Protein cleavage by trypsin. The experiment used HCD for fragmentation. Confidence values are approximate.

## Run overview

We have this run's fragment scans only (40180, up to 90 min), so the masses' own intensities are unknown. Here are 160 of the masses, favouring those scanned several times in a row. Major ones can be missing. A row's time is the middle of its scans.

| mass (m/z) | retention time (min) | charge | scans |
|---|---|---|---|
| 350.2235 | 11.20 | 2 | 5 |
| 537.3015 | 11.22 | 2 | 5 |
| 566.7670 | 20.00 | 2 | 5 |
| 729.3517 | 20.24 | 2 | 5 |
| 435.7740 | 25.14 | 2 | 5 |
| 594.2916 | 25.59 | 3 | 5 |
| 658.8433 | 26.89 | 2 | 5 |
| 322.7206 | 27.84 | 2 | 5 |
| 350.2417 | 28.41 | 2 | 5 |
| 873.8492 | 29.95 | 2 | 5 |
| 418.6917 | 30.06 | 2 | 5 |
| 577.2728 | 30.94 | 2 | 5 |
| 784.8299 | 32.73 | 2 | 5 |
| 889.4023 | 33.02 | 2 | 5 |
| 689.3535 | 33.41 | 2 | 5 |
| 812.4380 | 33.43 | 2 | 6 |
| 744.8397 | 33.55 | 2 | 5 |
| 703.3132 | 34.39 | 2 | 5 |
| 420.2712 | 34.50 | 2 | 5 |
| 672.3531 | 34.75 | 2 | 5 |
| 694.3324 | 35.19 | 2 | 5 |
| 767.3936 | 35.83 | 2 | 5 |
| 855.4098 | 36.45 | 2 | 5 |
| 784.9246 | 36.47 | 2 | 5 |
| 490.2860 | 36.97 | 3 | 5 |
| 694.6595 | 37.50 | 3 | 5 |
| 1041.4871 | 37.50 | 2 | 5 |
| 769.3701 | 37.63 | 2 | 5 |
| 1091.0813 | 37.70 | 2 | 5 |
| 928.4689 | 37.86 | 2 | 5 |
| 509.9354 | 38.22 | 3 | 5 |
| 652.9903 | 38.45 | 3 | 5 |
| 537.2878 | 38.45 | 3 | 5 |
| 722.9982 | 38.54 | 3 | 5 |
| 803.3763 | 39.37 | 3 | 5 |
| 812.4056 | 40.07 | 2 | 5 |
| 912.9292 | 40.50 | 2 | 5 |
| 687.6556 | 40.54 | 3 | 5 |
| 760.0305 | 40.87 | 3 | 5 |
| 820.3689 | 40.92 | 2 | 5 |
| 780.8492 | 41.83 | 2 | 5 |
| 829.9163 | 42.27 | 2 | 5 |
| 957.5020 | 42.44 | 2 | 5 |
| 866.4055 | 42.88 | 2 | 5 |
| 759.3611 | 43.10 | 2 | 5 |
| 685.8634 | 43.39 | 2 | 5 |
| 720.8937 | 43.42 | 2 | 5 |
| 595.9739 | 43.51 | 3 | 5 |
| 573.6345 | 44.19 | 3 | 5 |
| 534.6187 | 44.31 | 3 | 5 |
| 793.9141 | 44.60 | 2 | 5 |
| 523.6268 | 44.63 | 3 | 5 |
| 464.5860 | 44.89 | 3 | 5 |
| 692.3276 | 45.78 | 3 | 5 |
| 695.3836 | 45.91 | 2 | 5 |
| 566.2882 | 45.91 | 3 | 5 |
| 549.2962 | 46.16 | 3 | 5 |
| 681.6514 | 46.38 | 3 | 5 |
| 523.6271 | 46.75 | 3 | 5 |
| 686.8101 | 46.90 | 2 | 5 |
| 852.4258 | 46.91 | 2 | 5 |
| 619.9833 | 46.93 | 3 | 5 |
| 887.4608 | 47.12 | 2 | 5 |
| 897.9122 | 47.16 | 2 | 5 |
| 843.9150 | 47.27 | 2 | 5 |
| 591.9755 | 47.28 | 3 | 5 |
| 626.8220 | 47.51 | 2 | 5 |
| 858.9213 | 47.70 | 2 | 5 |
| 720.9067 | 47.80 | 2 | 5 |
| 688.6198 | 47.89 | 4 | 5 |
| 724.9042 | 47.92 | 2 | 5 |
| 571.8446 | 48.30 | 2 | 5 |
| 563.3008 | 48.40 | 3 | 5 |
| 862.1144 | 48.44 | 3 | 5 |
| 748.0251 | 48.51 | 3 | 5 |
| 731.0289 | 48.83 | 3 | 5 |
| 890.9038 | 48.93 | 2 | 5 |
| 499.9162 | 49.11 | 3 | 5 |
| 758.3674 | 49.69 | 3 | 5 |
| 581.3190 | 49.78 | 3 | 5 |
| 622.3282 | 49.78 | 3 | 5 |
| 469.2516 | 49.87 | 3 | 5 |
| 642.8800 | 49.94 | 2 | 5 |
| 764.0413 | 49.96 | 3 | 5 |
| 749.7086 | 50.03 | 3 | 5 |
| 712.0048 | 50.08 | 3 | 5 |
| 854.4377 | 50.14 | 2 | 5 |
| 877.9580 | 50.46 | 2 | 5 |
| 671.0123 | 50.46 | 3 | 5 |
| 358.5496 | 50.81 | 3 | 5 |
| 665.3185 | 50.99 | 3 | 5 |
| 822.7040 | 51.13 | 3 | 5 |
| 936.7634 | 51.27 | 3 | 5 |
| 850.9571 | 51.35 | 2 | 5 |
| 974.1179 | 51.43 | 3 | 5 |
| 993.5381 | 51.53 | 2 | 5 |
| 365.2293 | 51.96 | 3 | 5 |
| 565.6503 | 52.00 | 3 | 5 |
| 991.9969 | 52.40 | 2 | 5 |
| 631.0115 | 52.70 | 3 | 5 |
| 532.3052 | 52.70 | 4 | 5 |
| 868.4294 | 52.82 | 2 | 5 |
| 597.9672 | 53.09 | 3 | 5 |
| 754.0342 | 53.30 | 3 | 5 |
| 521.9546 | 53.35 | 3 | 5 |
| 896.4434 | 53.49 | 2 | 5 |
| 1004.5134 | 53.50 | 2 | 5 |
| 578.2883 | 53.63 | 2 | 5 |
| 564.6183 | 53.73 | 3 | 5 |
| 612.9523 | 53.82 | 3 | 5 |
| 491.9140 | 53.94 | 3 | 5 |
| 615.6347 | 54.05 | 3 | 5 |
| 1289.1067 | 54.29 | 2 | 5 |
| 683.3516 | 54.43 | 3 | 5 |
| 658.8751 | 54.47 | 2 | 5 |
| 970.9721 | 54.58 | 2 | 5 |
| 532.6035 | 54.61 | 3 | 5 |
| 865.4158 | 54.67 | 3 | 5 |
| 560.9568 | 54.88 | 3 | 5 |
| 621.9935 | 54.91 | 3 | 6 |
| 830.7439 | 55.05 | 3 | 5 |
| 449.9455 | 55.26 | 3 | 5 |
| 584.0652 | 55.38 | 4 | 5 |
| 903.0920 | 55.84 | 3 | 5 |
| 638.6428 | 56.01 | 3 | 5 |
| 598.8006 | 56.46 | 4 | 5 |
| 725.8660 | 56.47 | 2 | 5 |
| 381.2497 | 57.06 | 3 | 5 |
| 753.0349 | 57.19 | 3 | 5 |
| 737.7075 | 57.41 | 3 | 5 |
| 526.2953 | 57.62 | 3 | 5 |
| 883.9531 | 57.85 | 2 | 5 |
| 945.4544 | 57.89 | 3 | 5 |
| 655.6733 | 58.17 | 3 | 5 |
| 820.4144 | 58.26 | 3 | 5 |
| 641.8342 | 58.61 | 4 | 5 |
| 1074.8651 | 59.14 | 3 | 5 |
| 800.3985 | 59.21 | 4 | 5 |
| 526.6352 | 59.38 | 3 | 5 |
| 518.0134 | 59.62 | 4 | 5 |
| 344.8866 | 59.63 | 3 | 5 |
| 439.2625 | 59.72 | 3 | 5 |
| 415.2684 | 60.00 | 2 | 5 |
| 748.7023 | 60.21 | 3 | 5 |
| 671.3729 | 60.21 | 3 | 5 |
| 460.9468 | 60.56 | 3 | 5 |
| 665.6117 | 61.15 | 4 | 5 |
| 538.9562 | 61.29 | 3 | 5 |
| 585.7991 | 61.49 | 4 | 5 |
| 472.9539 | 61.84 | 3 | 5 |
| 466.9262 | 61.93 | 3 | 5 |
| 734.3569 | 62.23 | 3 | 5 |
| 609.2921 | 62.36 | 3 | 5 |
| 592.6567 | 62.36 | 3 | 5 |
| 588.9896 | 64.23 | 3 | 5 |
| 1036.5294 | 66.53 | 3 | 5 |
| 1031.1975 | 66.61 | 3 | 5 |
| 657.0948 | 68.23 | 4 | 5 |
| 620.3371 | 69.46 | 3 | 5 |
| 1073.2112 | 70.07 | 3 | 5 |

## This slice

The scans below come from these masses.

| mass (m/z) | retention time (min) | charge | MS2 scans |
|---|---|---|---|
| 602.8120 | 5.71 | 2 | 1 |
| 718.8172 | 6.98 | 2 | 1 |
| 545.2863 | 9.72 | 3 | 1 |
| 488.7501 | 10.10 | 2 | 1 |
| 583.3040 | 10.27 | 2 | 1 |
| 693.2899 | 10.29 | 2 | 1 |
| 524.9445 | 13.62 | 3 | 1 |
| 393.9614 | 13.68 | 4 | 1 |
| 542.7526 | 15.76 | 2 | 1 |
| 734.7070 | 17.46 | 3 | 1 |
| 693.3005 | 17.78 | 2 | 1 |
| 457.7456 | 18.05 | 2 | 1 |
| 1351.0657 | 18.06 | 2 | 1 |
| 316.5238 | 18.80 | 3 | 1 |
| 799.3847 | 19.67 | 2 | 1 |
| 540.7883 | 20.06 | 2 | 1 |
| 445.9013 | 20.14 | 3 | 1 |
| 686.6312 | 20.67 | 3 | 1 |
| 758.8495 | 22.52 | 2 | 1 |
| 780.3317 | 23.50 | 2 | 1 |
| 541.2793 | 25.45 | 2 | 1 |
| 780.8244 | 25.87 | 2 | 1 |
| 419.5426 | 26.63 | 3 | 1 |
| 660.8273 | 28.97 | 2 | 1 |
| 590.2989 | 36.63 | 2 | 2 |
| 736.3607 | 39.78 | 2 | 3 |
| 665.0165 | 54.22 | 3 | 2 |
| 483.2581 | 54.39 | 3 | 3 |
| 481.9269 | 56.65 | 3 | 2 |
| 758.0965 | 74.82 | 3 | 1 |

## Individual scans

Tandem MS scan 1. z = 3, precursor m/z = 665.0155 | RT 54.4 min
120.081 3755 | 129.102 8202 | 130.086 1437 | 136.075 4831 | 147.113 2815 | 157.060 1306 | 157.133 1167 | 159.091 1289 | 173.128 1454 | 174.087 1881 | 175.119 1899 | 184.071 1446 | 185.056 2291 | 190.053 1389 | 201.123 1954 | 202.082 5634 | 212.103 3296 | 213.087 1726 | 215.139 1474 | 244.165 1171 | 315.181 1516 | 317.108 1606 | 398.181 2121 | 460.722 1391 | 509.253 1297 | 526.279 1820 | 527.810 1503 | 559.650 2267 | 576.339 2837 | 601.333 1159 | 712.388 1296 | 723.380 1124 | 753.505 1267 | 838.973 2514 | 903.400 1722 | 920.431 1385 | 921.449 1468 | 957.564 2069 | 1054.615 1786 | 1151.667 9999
Interpretation: NSDPNWKPPPEAVVTLTK
Confidence: 0.90
Interpreted peaks:
129.102  y1-H2O+
130.086  y1-NH3+
147.113  y1+
159.091  immonium W
173.128  internal VT-CO
174.087  a2+
184.071  b2-H2O+
185.056  b2-NH3+
201.123  internal VT
202.082  b2+
212.103  internal PN
213.087  internal DP
215.139  internal TL
315.181  internal WK
317.108  b3+
398.181  internal PNW
526.279  internal PNWK
527.810  y10++
559.650  y15+++
576.339  y11++
838.973  y15++
957.564  y9+
1054.615  y10+
1151.667  y11+

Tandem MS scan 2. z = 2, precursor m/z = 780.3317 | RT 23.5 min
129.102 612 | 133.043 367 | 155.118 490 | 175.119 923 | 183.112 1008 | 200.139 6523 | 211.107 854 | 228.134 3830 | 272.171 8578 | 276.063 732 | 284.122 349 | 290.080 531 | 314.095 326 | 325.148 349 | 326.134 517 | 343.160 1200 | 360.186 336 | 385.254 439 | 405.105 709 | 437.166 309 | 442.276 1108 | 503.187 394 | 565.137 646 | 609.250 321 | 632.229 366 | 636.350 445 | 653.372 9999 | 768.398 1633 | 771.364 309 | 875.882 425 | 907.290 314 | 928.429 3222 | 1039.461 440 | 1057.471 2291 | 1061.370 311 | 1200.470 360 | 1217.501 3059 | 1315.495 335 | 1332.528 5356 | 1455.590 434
Interpretation: NLDC[Carbamidomethyl]EC[Carbamidomethyl]DPNGIPR
Confidence: 0.99
Interpreted peaks:
133.043  immonium C(cam)
175.119  y1+
200.139  a2+
211.107  b2-NH3+
228.134  b2+
272.171  y2+
276.063  internal DC[Carbamidomethyl]
290.080  internal C[Carbamidomethyl]E
325.148  b3-H2O+
326.134  b3-NH3+
343.160  b3+
385.254  y3+
405.105  internal DC[Carbamidomethyl]E
442.276  y4+
503.187  b4+
565.137  internal DC[Carbamidomethyl]EC[Carbamidomethyl]
609.250  y10++
632.229  b5+
636.350  y6-NH3+
653.372  y6+
768.398  y7+
907.290  b7+
928.429  y8+
1039.461  y9-H2O+
1057.471  y9+
1200.470  y10-NH3+
1217.501  y10+
1315.495  y11-NH3+
1332.528  y11+

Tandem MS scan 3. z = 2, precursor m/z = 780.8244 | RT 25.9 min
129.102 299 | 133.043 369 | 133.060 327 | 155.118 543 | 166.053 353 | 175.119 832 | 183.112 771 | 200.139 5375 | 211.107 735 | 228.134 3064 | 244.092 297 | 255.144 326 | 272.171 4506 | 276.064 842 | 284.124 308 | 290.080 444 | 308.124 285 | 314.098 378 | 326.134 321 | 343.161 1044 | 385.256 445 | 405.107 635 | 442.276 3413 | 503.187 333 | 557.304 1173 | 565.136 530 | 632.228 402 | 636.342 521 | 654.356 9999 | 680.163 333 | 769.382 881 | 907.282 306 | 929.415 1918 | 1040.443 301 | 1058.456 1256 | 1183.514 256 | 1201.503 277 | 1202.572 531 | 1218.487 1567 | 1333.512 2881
Compared with scan 2, this peptide measures about 0.99 Da heavier. Shared peaks include that scan's b3+, b4+, b5+, b7+, y1+, y2+, y3+ and y4+. Shifted by that mass: that scan's y6+ to 654.356, y7+ to 769.382, y8+ to 929.415, y9+ to 1058.456, y10+ to 1218.487.
Interpretation: NLDC[Carbamidomethyl]EC[Carbamidomethyl]DPN[Deamidated]GIPR
Confidence: 0.99
Interpreted peaks:
133.043  immonium C(cam)
175.119  y1+
200.139  a2+
211.107  b2-NH3+
228.134  b2+
255.144  y2-NH3+
272.171  y2+
276.064  internal DC[Carbamidomethyl]
290.080  internal C[Carbamidomethyl]E
326.134  b3-NH3+
343.161  b3+
385.256  y3+
405.107  internal DC[Carbamidomethyl]E
442.276  y4+
503.187  b4+
557.304  y5+
565.136  internal DC[Carbamidomethyl]EC[Carbamidomethyl]
632.228  b5+
654.356  y6+
769.382  y7+
907.282  b7+
929.415  y8+
1040.443  y9-H2O+
1058.456  y9+
1218.487  y10+
1333.512  y11+

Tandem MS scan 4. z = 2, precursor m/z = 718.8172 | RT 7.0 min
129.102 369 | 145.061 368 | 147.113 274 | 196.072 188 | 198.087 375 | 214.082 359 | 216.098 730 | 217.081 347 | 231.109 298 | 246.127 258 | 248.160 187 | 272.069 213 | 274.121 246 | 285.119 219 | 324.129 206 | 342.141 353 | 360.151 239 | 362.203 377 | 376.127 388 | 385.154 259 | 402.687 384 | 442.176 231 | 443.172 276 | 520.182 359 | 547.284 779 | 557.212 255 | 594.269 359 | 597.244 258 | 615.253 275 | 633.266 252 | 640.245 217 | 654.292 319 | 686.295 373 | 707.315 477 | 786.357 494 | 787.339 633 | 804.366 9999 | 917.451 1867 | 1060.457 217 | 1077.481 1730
Interpretation: GSSQC[Carbamidomethyl]LPC[Carbamidomethyl]GQNTK
Confidence: 0.99
Interpreted peaks:
129.102  y1-H2O+
145.061  b2+
147.113  y1+
198.087  internal SQ-H2O
214.082  b3-H2O+
216.098  internal SQ
246.127  internal C[Carbamidomethyl]L-CO
248.160  y2+
274.121  internal C[Carbamidomethyl]L
342.141  b4-H2O+
360.151  b4+
362.203  y3+
376.127  internal SQC[Carbamidomethyl]
402.687  y7++
443.172  internal PC[Carbamidomethyl]GQ
520.182  b5+
547.284  y5+
557.212  internal PC[Carbamidomethyl]GQN
594.269  y10-H2O++
615.253  b6-H2O+
633.266  b6+
707.315  y6+
786.357  y7-H2O+
787.339  y7-NH3+
804.366  y7+
917.451  y8+
1060.457  y9-NH3+
1077.481  y9+

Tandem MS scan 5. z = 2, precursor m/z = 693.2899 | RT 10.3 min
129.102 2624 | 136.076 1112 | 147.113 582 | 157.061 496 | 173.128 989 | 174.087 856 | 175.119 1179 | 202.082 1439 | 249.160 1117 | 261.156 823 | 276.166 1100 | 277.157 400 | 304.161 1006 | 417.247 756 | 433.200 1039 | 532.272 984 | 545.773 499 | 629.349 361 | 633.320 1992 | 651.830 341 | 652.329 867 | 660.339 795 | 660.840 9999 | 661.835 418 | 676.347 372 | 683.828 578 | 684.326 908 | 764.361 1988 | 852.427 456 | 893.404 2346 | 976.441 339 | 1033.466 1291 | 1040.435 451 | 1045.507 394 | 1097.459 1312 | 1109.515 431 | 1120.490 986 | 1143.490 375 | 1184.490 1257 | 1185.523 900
Interpretation: NSSGM[Oxidation]EMTVEER
Confidence: 0.99
Interpreted peaks:
174.087  a2+
175.119  y1+
202.082  b2+
304.161  y2+
433.200  y3+
532.272  y4+
633.320  y5+
764.361  y6+
893.404  y7+
976.441  y8-CH4SO+
1033.466  y9-CH4SO+
1040.435  y8+
1097.459  y9+
1120.490  y10-CH4SO+
1184.490  y10+

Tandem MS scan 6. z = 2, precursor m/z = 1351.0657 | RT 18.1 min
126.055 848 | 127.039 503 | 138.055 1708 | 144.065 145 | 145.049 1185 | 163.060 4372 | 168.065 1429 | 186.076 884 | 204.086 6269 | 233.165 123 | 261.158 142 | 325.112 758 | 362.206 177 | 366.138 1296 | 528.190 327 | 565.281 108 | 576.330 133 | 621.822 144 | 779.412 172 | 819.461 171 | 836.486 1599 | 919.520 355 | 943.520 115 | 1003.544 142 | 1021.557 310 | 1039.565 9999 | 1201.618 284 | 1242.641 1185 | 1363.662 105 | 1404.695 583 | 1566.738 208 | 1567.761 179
Interpretation: FITLTN[Glycan:HexNAc2Hex9]K
Confidence: 0.90
Interpreted peaks:
138.055  ox HexNAc fragment
144.065  ox HexNAc fragment
168.065  ox HexNAc-2H2O
186.076  ox HexNAc-H2O
204.086  ox HexNAc
233.165  a2+
261.158  b2+
362.206  b3+
366.138  ox HexHexNAc
528.190  ox Hex2HexNAc
576.330  b5+
621.822  Y2++
836.486  Y0+
1039.565  Y1+
1242.641  Y2+
1404.695  Y3+
1566.738  Y4+

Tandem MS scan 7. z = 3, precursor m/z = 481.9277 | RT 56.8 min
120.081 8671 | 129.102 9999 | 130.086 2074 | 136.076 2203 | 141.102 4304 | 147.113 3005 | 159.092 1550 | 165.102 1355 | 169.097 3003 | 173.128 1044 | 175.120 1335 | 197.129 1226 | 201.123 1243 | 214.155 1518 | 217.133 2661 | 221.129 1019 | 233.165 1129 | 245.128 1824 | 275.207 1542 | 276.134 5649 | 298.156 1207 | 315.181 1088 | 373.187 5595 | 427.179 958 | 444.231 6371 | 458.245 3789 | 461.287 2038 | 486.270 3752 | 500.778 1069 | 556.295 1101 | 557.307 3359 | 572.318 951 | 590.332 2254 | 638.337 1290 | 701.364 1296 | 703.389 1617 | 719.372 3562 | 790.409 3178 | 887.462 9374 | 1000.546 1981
Interpretation: APFQLPAEEWKK
Confidence: 0.99
Interpreted peaks:
120.081  immonium F
129.102  y1-H2O+
130.086  y1-NH3+
141.102  a2+
147.113  y1+
159.092  immonium W
169.097  b2+
217.133  internal PF-CO
245.128  internal PF
275.207  y2+
276.134  internal FQ
298.156  b3-H2O+
315.181  internal WK
373.187  internal PFQ
427.179  internal PAEE
458.245  y11+++
461.287  y3+
486.270  internal PFQL
500.778  y8++
556.295  y9-NH3++
557.307  b5+
572.318  y4-H2O+
590.332  y4+
638.337  y10++
701.364  y5-H2O+
719.372  y5+
790.409  y6+
887.462  y7+
1000.546  y8+

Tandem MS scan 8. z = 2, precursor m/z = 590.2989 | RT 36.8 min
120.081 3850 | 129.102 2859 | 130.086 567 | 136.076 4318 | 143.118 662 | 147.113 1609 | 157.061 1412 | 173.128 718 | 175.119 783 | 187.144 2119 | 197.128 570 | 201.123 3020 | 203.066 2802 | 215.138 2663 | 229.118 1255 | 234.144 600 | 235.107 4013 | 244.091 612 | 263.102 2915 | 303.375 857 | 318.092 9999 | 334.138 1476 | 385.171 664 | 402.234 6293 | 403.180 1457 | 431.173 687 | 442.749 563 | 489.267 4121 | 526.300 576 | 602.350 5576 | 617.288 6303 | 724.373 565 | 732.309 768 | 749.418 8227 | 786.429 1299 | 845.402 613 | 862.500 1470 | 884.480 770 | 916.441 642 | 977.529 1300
Interpretation: SDDLFLSPASK
Confidence: 0.99
Interpreted peaks:
120.081  immonium F
129.102  y1-H2O+
130.086  y1-NH3+
147.113  y1+
173.128  internal LS-CO
201.123  internal LS
203.066  b2+
229.118  internal DL
234.144  y2+
318.092  b3+
402.234  y4+
403.180  a4+
431.173  b4+
489.267  y5+
602.350  y6+
749.418  y7+
862.500  y8+
977.529  y9+

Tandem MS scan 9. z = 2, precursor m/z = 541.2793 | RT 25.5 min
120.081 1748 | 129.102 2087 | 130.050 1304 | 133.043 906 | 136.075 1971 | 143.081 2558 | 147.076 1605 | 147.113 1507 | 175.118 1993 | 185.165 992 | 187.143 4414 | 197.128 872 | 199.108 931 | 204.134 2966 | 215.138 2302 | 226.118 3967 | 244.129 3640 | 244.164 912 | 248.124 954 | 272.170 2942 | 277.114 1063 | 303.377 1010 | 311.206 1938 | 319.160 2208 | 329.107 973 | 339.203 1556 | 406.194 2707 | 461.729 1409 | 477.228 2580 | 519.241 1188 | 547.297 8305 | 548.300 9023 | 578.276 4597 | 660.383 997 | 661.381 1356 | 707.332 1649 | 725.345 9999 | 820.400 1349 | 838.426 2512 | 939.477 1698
Interpretation: AATLFTASN[Deamidated]GK
Confidence: 0.99
Interpreted peaks:
120.081  immonium F
129.102  y1-H2O+
143.081  b2+
147.113  y1+
187.143  internal TL-CO
197.128  internal TL-H2O
204.134  y2+
215.138  internal TL
226.118  b3-H2O+
244.129  b3+
319.160  y3+
339.203  b4-H2O+
406.194  y4+
461.729  y9-NH3++
477.228  y5+
578.276  y6+
707.332  y7-H2O+
725.345  y7+
838.426  y8+
939.477  y9+

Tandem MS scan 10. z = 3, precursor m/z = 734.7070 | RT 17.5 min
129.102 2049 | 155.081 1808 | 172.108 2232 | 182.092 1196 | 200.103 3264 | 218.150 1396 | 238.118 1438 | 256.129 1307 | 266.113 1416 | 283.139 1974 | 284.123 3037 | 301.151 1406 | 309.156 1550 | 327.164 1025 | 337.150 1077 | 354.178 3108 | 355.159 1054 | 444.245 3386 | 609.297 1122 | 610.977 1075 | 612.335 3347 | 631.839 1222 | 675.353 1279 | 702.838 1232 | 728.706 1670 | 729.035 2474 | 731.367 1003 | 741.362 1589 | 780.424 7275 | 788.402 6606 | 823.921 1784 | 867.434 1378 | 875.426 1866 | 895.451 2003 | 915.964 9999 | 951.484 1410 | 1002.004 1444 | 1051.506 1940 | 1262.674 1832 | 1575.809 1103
Interpretation: QATAPSAPESPAAKDPAPAPEAK
Confidence: 0.99
Interpreted peaks:
129.102  y1-H2O+
172.108  a2+
182.092  b2-H2O+
200.103  b2+
218.150  y2+
238.118  internal APS-H2O
256.129  internal APS
283.139  b3-H2O+
284.123  b3-NH3+
301.151  b3+
327.164  internal APSA
354.178  b4-H2O+
355.159  b4-NH3+
444.245  y4+
609.297  b7-H2O+
612.335  y6+
631.839  y13++
675.353  y14++
702.838  b15-H2O++
728.706  precursor-H2O+++
729.035  precursor-NH3+++
731.367  y15-NH3++
780.424  y8+
788.402  y16++
823.921  y17++
867.434  y18++
895.451  y9+
915.964  y19++
951.484  y20++
1002.004  y21++
1262.674  y13+
1575.809  y16+

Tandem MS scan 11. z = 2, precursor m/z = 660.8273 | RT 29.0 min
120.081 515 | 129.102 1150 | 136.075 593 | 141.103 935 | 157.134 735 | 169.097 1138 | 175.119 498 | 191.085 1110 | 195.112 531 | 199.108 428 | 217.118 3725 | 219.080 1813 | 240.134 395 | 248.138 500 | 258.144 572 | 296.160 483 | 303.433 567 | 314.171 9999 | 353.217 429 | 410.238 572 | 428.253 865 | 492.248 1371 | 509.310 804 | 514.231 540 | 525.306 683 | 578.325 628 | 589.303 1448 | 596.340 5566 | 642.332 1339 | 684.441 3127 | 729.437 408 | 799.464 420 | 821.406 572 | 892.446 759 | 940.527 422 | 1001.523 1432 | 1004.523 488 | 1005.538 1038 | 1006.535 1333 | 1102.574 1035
Interpretation: M[Oxidation]ATSDDPSILVR
Confidence: 0.90
Interpreted peaks:
175.119  y1+
191.085  a2+
219.080  b2+
684.441  y6+
799.464  y7+
1001.523  y9+
1102.574  y10+

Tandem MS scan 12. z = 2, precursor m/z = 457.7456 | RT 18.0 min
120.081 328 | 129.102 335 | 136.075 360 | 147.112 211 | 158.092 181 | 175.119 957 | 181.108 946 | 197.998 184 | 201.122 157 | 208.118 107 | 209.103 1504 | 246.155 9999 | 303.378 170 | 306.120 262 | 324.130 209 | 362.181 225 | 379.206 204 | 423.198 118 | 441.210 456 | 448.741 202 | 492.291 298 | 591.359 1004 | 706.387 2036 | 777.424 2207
Interpretation: HADVIGFR
Confidence: 0.99
Interpreted peaks:
120.081  immonium F
158.092  y1-NH3+
175.119  y1+
181.108  a2+
209.103  b2+
306.120  b3-H2O+
324.130  b3+
362.181  y3-NH3+
379.206  y3+
423.198  b4+
448.741  precursor-H2O++
492.291  y4+
591.359  y5+
706.387  y6+
777.424  y7+

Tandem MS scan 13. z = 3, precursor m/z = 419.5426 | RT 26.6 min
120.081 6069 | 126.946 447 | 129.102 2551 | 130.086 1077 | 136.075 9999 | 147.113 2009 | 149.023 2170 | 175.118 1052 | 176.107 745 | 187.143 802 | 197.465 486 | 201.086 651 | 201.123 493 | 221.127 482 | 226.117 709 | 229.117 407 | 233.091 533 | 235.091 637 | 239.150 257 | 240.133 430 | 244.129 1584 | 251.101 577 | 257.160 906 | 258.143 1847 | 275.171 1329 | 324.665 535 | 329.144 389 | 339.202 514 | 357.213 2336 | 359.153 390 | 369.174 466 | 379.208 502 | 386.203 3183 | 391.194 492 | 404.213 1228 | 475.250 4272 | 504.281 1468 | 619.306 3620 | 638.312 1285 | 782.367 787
Interpretation: KDLFDYAEQK
Confidence: 0.99
Interpreted peaks:
120.081  immonium F
129.102  y1-H2O+
130.086  y1-NH3+
136.075  immonium Y
147.113  y1+
201.086  internal AE
201.123  internal DL-CO
226.117  b2-H2O+
229.117  internal DL
244.129  b2+
257.160  y2-H2O+
258.143  y2-NH3+
275.171  y2+
329.144  internal AEQ
339.202  b3-H2O+
357.213  b3+
386.203  y3-H2O+
404.213  y3+
475.250  y4+
504.281  b4+
619.306  b5+
638.312  y5+
782.367  b6+

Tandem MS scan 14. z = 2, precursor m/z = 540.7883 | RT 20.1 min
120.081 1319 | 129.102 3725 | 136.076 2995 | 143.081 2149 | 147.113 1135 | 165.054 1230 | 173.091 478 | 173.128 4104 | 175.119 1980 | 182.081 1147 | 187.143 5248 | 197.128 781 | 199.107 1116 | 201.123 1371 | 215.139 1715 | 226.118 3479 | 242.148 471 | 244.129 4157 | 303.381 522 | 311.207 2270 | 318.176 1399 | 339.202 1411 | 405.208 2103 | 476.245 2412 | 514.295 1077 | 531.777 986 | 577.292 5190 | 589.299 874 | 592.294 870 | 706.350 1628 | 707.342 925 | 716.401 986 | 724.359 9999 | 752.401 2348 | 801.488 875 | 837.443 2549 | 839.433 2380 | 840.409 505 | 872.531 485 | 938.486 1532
Against scan 9, this peptide measures about 0.98 Da lighter. Shared peaks include scan 9's b2+, b3+ and y1+. Shifted by that mass: scan 9's y3+ to 318.176, y4+ to 405.208, y5+ to 476.245, y6+ to 577.292, y7+ to 724.359.
Interpretation: AATLFTASNGK
Confidence: 0.99
Interpreted peaks:
120.081  immonium F
129.102  y1-H2O+
143.081  b2+
147.113  y1+
173.091  internal AT
187.143  internal TL-CO
197.128  internal TL-H2O
215.139  internal TL
226.118  b3-H2O+
244.129  b3+
318.176  y3+
339.202  b4-H2O+
405.208  y4+
476.245  y5+
531.777  precursor-H2O++
577.292  y6+
706.350  y7-H2O+
724.359  y7+
837.443  y8+
938.486  y9+

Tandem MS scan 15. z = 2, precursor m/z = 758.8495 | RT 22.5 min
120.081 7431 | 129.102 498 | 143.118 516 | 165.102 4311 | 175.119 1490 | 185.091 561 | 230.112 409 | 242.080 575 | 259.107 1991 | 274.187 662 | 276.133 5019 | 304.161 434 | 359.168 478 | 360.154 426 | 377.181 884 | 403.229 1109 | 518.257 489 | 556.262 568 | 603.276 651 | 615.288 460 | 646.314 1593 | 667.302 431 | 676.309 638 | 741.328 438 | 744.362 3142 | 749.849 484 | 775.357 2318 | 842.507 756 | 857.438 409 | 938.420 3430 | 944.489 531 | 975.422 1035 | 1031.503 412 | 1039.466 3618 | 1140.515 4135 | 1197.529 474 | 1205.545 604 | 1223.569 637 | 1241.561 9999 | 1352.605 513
Interpretation: FQTTTYEQDVER
Confidence: 0.99
Interpreted peaks:
120.081  immonium F
175.119  y1+
230.112  internal QT
259.107  b2-NH3+
276.133  b2+
304.161  y2+
359.168  b3-H2O+
360.154  b3-NH3+
377.181  b3+
403.229  y3+
518.257  y4+
646.314  y5+
676.309  y11-H2O++
749.849  precursor-H2O++
775.357  y6+
938.420  y7+
1039.466  y8+
1140.515  y9+
1241.561  y10+
1352.605  y11-NH3+

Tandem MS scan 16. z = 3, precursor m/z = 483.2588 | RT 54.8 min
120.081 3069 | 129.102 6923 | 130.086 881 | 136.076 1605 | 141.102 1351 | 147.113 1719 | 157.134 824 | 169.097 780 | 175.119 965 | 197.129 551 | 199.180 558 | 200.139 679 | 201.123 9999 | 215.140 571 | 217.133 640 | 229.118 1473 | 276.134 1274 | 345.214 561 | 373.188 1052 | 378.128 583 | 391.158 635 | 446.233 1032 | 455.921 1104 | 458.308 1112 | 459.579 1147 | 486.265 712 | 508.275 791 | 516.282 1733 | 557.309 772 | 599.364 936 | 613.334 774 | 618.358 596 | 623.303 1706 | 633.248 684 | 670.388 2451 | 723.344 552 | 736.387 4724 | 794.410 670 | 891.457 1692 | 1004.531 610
Interpretation: APFQLPAEEW[Trp->Kynurenin]KK
Confidence: 0.35
Interpreted peaks:
120.081  immonium F
129.102  y1-H2O+
130.086  y1-NH3+
141.102  a2+
147.113  y1+
169.097  b2+
373.188  internal PFQ
446.233  y7++
459.579  y11+++
557.309  b5+
794.410  y6+
891.457  y7+
1004.531  y8+

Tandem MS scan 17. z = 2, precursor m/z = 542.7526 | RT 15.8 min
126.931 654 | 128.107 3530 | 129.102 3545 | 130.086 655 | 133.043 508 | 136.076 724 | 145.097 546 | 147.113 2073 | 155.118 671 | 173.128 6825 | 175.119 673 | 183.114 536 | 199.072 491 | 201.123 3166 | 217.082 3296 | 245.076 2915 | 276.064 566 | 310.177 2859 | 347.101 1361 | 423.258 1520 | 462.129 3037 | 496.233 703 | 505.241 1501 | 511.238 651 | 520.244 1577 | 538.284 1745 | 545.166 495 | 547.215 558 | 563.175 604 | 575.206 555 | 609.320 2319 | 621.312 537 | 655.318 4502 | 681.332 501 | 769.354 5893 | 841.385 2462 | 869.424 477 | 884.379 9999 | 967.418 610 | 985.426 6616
Interpretation: VTDC[Carbamidomethyl]ADIYK
Confidence: 0.99
Interpreted peaks:
129.102  y1-H2O+
130.086  y1-NH3+
133.043  immonium C(cam)
136.076  immonium Y
147.113  y1+
173.128  a2+
183.114  b2-H2O+
199.072  internal TD-H2O
201.123  b2+
217.082  internal TD
276.064  internal DC[Carbamidomethyl]
310.177  y2+
347.101  internal DC[Carbamidomethyl]A
423.258  y3+
462.129  internal DC[Carbamidomethyl]AD
538.284  y4+
547.215  b5+
609.320  y5+
769.354  y6+
884.379  y7+
967.418  y8-H2O+
985.426  y8+

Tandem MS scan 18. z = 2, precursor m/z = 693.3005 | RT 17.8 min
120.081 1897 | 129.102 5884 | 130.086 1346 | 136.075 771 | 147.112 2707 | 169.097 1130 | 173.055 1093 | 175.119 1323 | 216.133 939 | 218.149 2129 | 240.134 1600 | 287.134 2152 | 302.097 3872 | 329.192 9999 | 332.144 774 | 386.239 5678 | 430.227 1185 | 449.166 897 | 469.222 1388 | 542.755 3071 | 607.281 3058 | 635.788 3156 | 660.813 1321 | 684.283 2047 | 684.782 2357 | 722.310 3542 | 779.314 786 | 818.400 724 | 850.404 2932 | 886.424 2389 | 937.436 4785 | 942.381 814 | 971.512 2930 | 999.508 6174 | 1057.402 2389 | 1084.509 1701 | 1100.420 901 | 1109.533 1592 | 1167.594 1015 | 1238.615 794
Interpretation: N[Deamidated]GEM[Oxidation]SKDYDGPR
Confidence: 0.85
Interpreted peaks:
136.075  immonium Y
173.055  b2+
175.119  y1+
302.097  b3+
329.192  y3+
469.222  y8++
607.281  y5+
684.283  precursor-H2O++
684.782  precursor-H2O++ 13C
722.310  y6+
850.404  y7+
937.436  y8+

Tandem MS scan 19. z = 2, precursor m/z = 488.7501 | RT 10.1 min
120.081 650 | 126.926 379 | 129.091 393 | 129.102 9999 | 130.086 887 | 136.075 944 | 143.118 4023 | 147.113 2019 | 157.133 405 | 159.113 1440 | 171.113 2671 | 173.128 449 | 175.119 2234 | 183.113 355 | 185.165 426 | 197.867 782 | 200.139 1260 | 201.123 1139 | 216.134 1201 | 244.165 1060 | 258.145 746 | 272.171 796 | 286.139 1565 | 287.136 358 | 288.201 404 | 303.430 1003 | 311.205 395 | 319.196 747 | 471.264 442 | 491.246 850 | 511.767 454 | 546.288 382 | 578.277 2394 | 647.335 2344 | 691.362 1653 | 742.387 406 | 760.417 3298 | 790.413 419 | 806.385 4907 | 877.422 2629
Interpretation: VADLSGDATK
Confidence: 0.99
Interpreted peaks:
129.102  y1-H2O+
130.086  y1-NH3+
143.118  a2+
147.113  y1+
171.113  b2+
173.128  internal LS-CO
183.113  internal LS-H2O
201.123  internal LS
258.145  a3+
286.139  b3+
319.196  y3+
491.246  y5+
578.277  y6+
691.362  y7+
806.385  y8+
877.422  y9+

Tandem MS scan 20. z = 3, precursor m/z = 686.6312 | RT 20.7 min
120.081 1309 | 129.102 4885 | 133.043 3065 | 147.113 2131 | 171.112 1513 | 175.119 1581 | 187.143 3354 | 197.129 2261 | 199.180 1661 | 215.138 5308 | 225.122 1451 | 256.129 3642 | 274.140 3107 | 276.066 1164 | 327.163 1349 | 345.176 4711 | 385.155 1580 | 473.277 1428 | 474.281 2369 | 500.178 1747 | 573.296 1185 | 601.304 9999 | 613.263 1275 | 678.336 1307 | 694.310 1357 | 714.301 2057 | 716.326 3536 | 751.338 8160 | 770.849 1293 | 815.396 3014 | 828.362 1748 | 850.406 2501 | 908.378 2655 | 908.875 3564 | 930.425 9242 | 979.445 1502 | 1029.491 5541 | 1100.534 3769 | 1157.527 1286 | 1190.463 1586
Interpretation: ELC[Carbamidomethyl]DLC[Carbamidomethyl]C[Carbamidomethyl]KEVGGAC[Carbamidomethyl]TSAK
Confidence: 0.99
Interpreted peaks:
129.102  y1-H2O+
133.043  immonium C(cam)
147.113  y1+
215.138  a2+
225.122  b2-H2O+
385.155  b3-H2O+
500.178  b4-H2O+
613.263  b5-H2O+
694.310  y7+
714.301  y13++
751.338  y8+
770.849  y14++
828.362  y15++
850.406  y9+
908.378  y16++
908.875  y16++ 13C
979.445  y10+
1190.463  b9-H2O+

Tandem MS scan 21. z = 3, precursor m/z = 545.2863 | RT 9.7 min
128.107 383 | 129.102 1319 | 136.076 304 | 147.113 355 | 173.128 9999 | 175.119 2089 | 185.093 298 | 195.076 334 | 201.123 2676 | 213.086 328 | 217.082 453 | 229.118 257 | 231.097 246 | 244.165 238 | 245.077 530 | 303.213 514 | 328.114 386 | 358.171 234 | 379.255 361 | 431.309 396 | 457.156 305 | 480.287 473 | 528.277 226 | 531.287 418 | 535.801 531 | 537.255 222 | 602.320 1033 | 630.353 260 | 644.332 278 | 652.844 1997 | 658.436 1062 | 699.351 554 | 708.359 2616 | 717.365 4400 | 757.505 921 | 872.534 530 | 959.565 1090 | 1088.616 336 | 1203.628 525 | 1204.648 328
Interpretation: TVETDESDVLNKKR
Confidence: 0.99
Interpreted peaks:
173.128  a2+
175.119  y1+
201.123  b2+
213.086  internal ET-H2O
217.082  internal TD
229.118  internal VE
231.097  internal ET
245.077  internal DE
303.213  y2+
379.255  y6++
431.309  y3+
480.287  y8++
535.801  y9-H2O++
602.320  y10++
644.332  y11-NH3++
652.844  y11++
658.436  y5+
708.359  y12-H2O++
717.365  y12++
757.505  y6+
872.534  y7+
959.565  y8+
1088.616  y9+
1203.628  y10+

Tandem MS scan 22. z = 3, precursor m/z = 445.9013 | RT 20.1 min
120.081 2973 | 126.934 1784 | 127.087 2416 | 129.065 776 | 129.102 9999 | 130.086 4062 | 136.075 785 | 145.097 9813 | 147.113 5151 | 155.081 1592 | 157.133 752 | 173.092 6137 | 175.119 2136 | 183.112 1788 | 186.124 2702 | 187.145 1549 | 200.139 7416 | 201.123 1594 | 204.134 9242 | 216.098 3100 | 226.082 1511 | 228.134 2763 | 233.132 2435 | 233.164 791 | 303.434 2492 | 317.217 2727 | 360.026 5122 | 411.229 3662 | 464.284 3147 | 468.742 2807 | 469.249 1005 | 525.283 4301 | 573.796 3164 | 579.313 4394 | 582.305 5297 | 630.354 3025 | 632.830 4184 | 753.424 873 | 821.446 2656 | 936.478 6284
Interpretation: ATNLDNKDFLGK
Confidence: 0.99
Interpreted peaks:
120.081  immonium F
129.102  y1-H2O+
130.086  y1-NH3+
145.097  a2+
147.113  y1+
155.081  b2-H2O+
173.092  b2+
186.124  y2-H2O+
200.139  internal NL-CO
204.134  y2+
216.098  internal TN
228.134  internal NL
317.217  y3+
411.229  y7++
464.284  y4+
468.742  y8++
525.283  y9++
573.796  y10-NH3++
579.313  y5+
582.305  y10++
632.830  y11++
821.446  y7+
936.478  y8+

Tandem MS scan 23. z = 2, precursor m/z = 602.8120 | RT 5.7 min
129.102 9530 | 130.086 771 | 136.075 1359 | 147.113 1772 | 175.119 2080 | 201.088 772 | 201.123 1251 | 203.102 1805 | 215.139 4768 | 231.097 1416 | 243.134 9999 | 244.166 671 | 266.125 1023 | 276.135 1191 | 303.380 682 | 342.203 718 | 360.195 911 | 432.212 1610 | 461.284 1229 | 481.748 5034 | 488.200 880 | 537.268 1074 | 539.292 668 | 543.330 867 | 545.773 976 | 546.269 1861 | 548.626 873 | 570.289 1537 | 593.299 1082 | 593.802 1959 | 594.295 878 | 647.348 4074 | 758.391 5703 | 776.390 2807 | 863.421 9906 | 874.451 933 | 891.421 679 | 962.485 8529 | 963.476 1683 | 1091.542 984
Interpretation: LEVSEGEASKR
Confidence: 0.99
Interpreted peaks:
175.119  y1+
201.088  internal EA
215.139  a2+
243.134  b2+
342.203  b3+
432.212  y8++
461.284  y4+
481.748  y9++
537.268  y10-H2O++
546.269  y10++
593.802  precursor-H2O++
594.295  precursor-NH3++
647.348  y6+
776.390  y7+
863.421  y8+
962.485  y9+
1091.542  y10+

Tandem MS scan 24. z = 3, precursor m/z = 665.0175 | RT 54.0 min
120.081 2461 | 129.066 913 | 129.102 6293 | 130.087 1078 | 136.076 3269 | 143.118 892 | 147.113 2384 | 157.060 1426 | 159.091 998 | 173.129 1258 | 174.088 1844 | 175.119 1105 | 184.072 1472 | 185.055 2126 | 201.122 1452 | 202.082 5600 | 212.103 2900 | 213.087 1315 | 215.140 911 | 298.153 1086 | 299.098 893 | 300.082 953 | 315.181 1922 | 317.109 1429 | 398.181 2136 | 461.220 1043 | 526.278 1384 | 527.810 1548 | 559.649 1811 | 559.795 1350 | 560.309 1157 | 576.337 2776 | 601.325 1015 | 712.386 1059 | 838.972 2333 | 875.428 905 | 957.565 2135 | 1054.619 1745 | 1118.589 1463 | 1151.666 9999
Same precursor as scan 1 and at about the same time. Shared peaks include scan 1's y1+, y9+, y10+, y10++, y11+, y11++, y15++ and y15+++.
Interpretation: NSDPNWKPPPEAVVTLTK
Confidence: 0.90
Interpreted peaks:
129.102  y1-H2O+
130.087  y1-NH3+
147.113  y1+
159.091  immonium W
173.129  internal VT-CO
174.088  a2+
184.072  b2-H2O+
185.055  b2-NH3+
201.122  internal VT
202.082  b2+
212.103  internal PN
213.087  internal DP
215.140  internal TL
299.098  b3-H2O+
300.082  b3-NH3+
315.181  internal WK
317.109  b3+
398.181  internal PNW
526.278  internal PNWK
527.810  y10++
559.649  y15+++
576.337  y11++
838.972  y15++
957.565  y9+
1054.619  y10+
1151.666  y11+

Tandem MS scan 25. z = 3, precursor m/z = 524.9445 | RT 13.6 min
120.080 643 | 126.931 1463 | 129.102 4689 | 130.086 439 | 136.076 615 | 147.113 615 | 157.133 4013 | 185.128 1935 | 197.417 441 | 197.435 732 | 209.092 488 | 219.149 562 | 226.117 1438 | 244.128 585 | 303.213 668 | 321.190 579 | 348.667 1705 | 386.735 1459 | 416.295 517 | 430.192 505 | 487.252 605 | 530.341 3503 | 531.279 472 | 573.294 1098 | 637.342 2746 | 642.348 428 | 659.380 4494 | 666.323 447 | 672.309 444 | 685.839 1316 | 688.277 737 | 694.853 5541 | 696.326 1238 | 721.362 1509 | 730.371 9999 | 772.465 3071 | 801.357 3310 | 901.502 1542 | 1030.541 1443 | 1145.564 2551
Interpretation: IADKDEELENLRK
Confidence: 0.99
Interpreted peaks:
129.102  y1-H2O+
130.086  y1-NH3+
147.113  y1+
157.133  a2+
185.128  b2+
244.128  internal DK
303.213  y2+
321.190  y5-H2O++
386.735  y6++
416.295  y3+
430.192  internal ADKD
487.252  y12+++
530.341  y4+
573.294  y9++
637.342  y10++
642.348  y5-NH3+
659.380  y5+
672.309  b6+
685.839  y11-H2O++
694.853  y11++
721.362  y12-H2O++
730.371  y12++
772.465  y6+
801.357  b7+
901.502  y7+
1030.541  y8+
1145.564  y9+

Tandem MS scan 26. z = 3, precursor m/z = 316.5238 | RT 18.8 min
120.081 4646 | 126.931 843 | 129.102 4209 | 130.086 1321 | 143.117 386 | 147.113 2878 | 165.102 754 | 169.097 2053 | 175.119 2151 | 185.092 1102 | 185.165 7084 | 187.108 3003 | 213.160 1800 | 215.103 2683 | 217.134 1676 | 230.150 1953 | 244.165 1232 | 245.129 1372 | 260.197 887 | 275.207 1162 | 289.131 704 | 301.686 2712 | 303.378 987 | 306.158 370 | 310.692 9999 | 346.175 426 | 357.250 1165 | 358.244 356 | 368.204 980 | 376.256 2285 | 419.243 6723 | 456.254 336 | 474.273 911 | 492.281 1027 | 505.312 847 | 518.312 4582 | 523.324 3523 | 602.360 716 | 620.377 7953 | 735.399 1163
Interpretation: IVDPFTKK
Confidence: 0.99
Interpreted peaks:
120.081  immonium F
129.102  y1-H2O+
130.086  y1-NH3+
147.113  y1+
185.165  a2+
187.108  internal VD-CO
213.160  b2+
215.103  internal VD
217.134  internal PF-CO
230.150  internal TK
245.129  internal PF
275.207  y2+
301.686  y5-H2O++
310.692  y5++
346.175  internal PFT
358.244  y3-H2O+
368.204  y6++
376.256  y3+
474.273  internal PFTK
505.312  y4-H2O+
523.324  y4+
602.360  y5-H2O+
620.377  y5+
735.399  y6+

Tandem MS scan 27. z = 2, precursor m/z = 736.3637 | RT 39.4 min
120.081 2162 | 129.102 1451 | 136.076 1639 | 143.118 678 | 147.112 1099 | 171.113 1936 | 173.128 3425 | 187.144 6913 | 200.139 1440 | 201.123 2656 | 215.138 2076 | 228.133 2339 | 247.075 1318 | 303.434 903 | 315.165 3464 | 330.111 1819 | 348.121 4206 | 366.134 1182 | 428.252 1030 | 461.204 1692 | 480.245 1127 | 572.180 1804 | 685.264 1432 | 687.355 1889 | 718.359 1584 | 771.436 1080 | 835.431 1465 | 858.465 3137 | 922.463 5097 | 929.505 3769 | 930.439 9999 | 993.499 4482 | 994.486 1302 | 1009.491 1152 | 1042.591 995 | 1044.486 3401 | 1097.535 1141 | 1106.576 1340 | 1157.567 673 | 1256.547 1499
Interpretation: SLNLNPDDEDIVK
Confidence: 0.90
Interpreted peaks:
129.102  y1-H2O+
147.112  y1+
173.128  a2+
201.123  b2+
315.165  b3+
428.252  b4+
572.180  internal PDDED
685.264  internal PDDEDI
718.359  y6+
930.439  y8+
1044.486  y9+
1157.567  y10+

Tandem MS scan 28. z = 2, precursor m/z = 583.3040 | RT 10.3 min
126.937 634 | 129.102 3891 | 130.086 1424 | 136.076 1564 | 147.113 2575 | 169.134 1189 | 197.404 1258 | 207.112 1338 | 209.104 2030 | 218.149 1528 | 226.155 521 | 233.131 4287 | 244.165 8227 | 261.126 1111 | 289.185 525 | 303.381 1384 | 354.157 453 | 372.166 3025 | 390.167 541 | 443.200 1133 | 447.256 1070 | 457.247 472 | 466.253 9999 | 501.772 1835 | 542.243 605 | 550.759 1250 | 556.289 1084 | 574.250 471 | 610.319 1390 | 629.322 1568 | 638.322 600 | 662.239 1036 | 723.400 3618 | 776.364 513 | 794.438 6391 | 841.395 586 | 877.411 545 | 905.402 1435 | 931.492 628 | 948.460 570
Interpretation: YAHALYSAAAK
Confidence: 0.99
Interpreted peaks:
129.102  y1-H2O+
130.086  y1-NH3+
136.076  immonium Y
147.113  y1+
207.112  a2+
209.104  internal AH
218.149  y2+
289.185  y3+
354.157  b3-H2O+
372.166  b3+
443.200  b4+
447.256  y5+
457.247  y9-H2O++
466.253  y9++
501.772  y10++
556.289  b5+
610.319  y6+
723.400  y7+
794.438  y8+
877.411  b8+
931.492  y9+
948.460  b9+
Further peaks fit a co-eluting peptide: M[Oxidation]IEM[Oxidation]GAAADPK, charge 2, m/z 583.26; its peaks: y2+ 244.165, b2+ 261.126, b3+ 390.167, y7+ 629.322, y8+ 776.364, y9+ 905.402

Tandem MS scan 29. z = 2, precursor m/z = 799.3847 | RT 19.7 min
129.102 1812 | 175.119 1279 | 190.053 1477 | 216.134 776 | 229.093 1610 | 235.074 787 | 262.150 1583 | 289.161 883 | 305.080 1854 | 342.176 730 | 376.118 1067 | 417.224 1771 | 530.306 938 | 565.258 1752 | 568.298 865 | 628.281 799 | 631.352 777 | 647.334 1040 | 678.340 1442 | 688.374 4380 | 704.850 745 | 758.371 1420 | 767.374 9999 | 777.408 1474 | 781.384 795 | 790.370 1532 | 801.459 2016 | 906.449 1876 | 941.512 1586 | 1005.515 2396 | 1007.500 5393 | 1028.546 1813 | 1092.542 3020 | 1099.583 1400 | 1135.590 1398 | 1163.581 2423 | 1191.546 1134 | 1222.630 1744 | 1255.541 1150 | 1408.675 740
Interpretation: LSSM[Oxidation]ASGM[Oxidation]IGTLQNR
Confidence: 0.50
Not ruled out: LSSM[Oxidation]ASGM[Oxidation]IGTIQNR [0.50]
These differ only by I and L, which have the same mass.
Interpreted peaks (first sequence):
175.119  y1+
289.161  y2+
417.224  y3+
530.306  y4+
631.352  y5+
688.374  y6+
801.459  y7+
941.512  y9-CH4SO+
1005.515  y9+
1028.546  y10-CH4SO+
1092.542  y10+
1099.583  y11-CH4SO+
1163.581  y11+

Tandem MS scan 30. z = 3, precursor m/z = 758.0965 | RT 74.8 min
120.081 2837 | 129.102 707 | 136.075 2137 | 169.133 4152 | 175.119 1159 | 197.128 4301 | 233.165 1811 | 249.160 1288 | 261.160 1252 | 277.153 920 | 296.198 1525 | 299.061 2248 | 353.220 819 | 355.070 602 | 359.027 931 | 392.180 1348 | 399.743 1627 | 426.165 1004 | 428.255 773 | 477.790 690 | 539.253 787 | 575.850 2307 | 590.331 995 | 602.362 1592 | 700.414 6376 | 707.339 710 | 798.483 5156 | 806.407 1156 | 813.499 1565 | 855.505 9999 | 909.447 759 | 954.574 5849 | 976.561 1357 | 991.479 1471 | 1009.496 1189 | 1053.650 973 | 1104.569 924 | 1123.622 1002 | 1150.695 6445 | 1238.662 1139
Interpretation: FLYEATVGAGLPVVGPVQSLVR
Confidence: 0.90
Interpreted peaks:
120.081  immonium F
136.075  immonium Y
169.133  internal PV-CO
175.119  y1+
197.128  internal PV
233.165  a2+
261.160  b2+
296.198  internal PVV
353.220  internal PVVG
399.743  y7++
428.255  y8++
477.790  y9++
575.850  y11++
602.362  y5+
707.339  b6-H2O+
798.483  y7+
806.407  b7-H2O+
855.505  y8+
954.574  y9+
991.479  b10-H2O+
1009.496  b10+
1053.650  y10+
1104.569  b11-H2O+
1150.695  y11+
Further peaks fit a co-eluting peptide: IYDFYLPPAFLR, charge 2, m/z 757.91; its peaks: b2+ 277.153, b3+ 392.180, b4+ 539.253, y6+ 700.414, y7+ 813.499, y8+ 976.561, y9+ 1123.622, y10+ 1238.662

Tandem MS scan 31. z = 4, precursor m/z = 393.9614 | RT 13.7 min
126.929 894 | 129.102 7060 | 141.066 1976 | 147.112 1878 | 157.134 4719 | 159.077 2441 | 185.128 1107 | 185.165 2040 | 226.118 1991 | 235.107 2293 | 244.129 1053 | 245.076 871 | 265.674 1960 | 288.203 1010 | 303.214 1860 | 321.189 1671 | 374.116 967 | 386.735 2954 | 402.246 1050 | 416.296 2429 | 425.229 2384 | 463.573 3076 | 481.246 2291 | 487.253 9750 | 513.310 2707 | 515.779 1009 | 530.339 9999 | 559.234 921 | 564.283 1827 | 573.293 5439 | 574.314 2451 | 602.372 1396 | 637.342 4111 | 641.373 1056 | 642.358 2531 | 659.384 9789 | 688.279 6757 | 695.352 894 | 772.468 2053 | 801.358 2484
Same neutral mass as scan 25, in a different charge state and at about the same time. The peaks in common include that scan's y3+, y4+, y5+, y6+, y6++, y9++, y10++ and y12+++.
Interpretation: IADKDEELENLRK
Confidence: 0.99
Interpreted peaks:
129.102  y1-H2O+
147.112  y1+
157.134  a2+
185.128  b2+
244.129  internal DK
245.076  internal DE
265.674  y4++
303.214  y2+
321.189  y5-H2O++
374.116  internal DEE
386.735  y6++
416.296  y3+
425.229  y10+++
463.573  y11+++
487.253  y12+++
513.310  y4-NH3+
515.779  y8++
530.339  y4+
564.283  y9-H2O++
573.293  y9++
637.342  y10++
641.373  y5-H2O+
642.358  y5-NH3+
659.384  y5+
772.468  y6+
801.358  b7+

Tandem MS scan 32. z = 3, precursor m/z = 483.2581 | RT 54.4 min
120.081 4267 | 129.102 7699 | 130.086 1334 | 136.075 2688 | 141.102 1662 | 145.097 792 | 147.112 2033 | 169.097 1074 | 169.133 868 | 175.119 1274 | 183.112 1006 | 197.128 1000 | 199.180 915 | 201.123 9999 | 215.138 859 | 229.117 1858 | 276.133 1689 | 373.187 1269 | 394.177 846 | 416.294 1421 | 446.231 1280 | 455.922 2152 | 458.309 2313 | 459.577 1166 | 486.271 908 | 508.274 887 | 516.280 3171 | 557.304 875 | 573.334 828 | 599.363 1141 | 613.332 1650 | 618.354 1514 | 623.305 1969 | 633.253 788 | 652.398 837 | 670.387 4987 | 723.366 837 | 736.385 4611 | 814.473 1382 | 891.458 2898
Interpretation: APFQLPAEEW[Trp->Kynurenin]KK
Confidence: 0.35
Interpreted peaks:
120.081  immonium F
129.102  y1-H2O+
130.086  y1-NH3+
141.102  a2+
147.112  y1+
169.097  b2+
373.187  internal PFQ
446.231  y7++
459.577  y11+++
486.271  internal PFQL
557.304  b5+
723.366  y5+
891.458  y7+

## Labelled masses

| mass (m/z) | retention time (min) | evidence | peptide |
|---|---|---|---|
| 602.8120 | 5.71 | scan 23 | LEVSEGEASKR |
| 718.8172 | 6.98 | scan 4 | GSSQC[Carbamidomethyl]LPC[Carbamidomethyl]GQNTK |
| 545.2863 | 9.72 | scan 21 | TVETDESDVLNKKR |
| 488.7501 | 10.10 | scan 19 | VADLSGDATK |
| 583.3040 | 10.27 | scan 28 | YAHALYSAAAK |
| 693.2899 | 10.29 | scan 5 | NSSGM[Oxidation]EMTVEER |
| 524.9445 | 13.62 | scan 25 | IADKDEELENLRK |
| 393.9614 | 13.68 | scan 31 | IADKDEELENLRK |
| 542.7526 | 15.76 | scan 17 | VTDC[Carbamidomethyl]ADIYK |
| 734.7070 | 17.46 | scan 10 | QATAPSAPESPAAKDPAPAPEAK |
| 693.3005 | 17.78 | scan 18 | N[Deamidated]GEM[Oxidation]SKDYDGPR |
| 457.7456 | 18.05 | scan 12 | HADVIGFR |
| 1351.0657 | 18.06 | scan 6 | FITLTN[Glycan:HexNAc2Hex9]K |
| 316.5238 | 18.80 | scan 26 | IVDPFTKK |
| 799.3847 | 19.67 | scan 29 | LSSM[Oxidation]ASGM[Oxidation]IGTLQNR (I or L uncertain) |
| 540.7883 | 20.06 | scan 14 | AATLFTASNGK |
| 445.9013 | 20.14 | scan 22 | ATNLDNKDFLGK |
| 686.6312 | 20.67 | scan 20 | ELC[Carbamidomethyl]DLC[Carbamidomethyl]C[Carbamidomethyl]KEVGGAC[Carbamidomethyl]TSAK |
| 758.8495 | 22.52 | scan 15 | FQTTTYEQDVER |
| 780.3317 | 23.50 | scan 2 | NLDC[Carbamidomethyl]EC[Carbamidomethyl]DPNGIPR |
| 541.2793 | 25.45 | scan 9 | AATLFTASN[Deamidated]GK |
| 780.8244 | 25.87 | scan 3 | NLDC[Carbamidomethyl]EC[Carbamidomethyl]DPN[Deamidated]GIPR |
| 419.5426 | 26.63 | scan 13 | KDLFDYAEQK |
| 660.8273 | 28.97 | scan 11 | M[Oxidation]ATSDDPSILVR |
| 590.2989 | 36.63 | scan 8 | SDDLFLSPASK |
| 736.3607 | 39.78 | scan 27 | SLNLNPDDEDIVK |
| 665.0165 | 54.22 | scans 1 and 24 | NSDPNWKPPPEAVVTLTK |
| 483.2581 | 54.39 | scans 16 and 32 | APFQLPAEEW[Trp->Kynurenin]KK (only a guess) |
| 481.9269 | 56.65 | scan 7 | APFQLPAEEWKK |
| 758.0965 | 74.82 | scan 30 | FLYEATVGAGLPVVGPVQSLVR |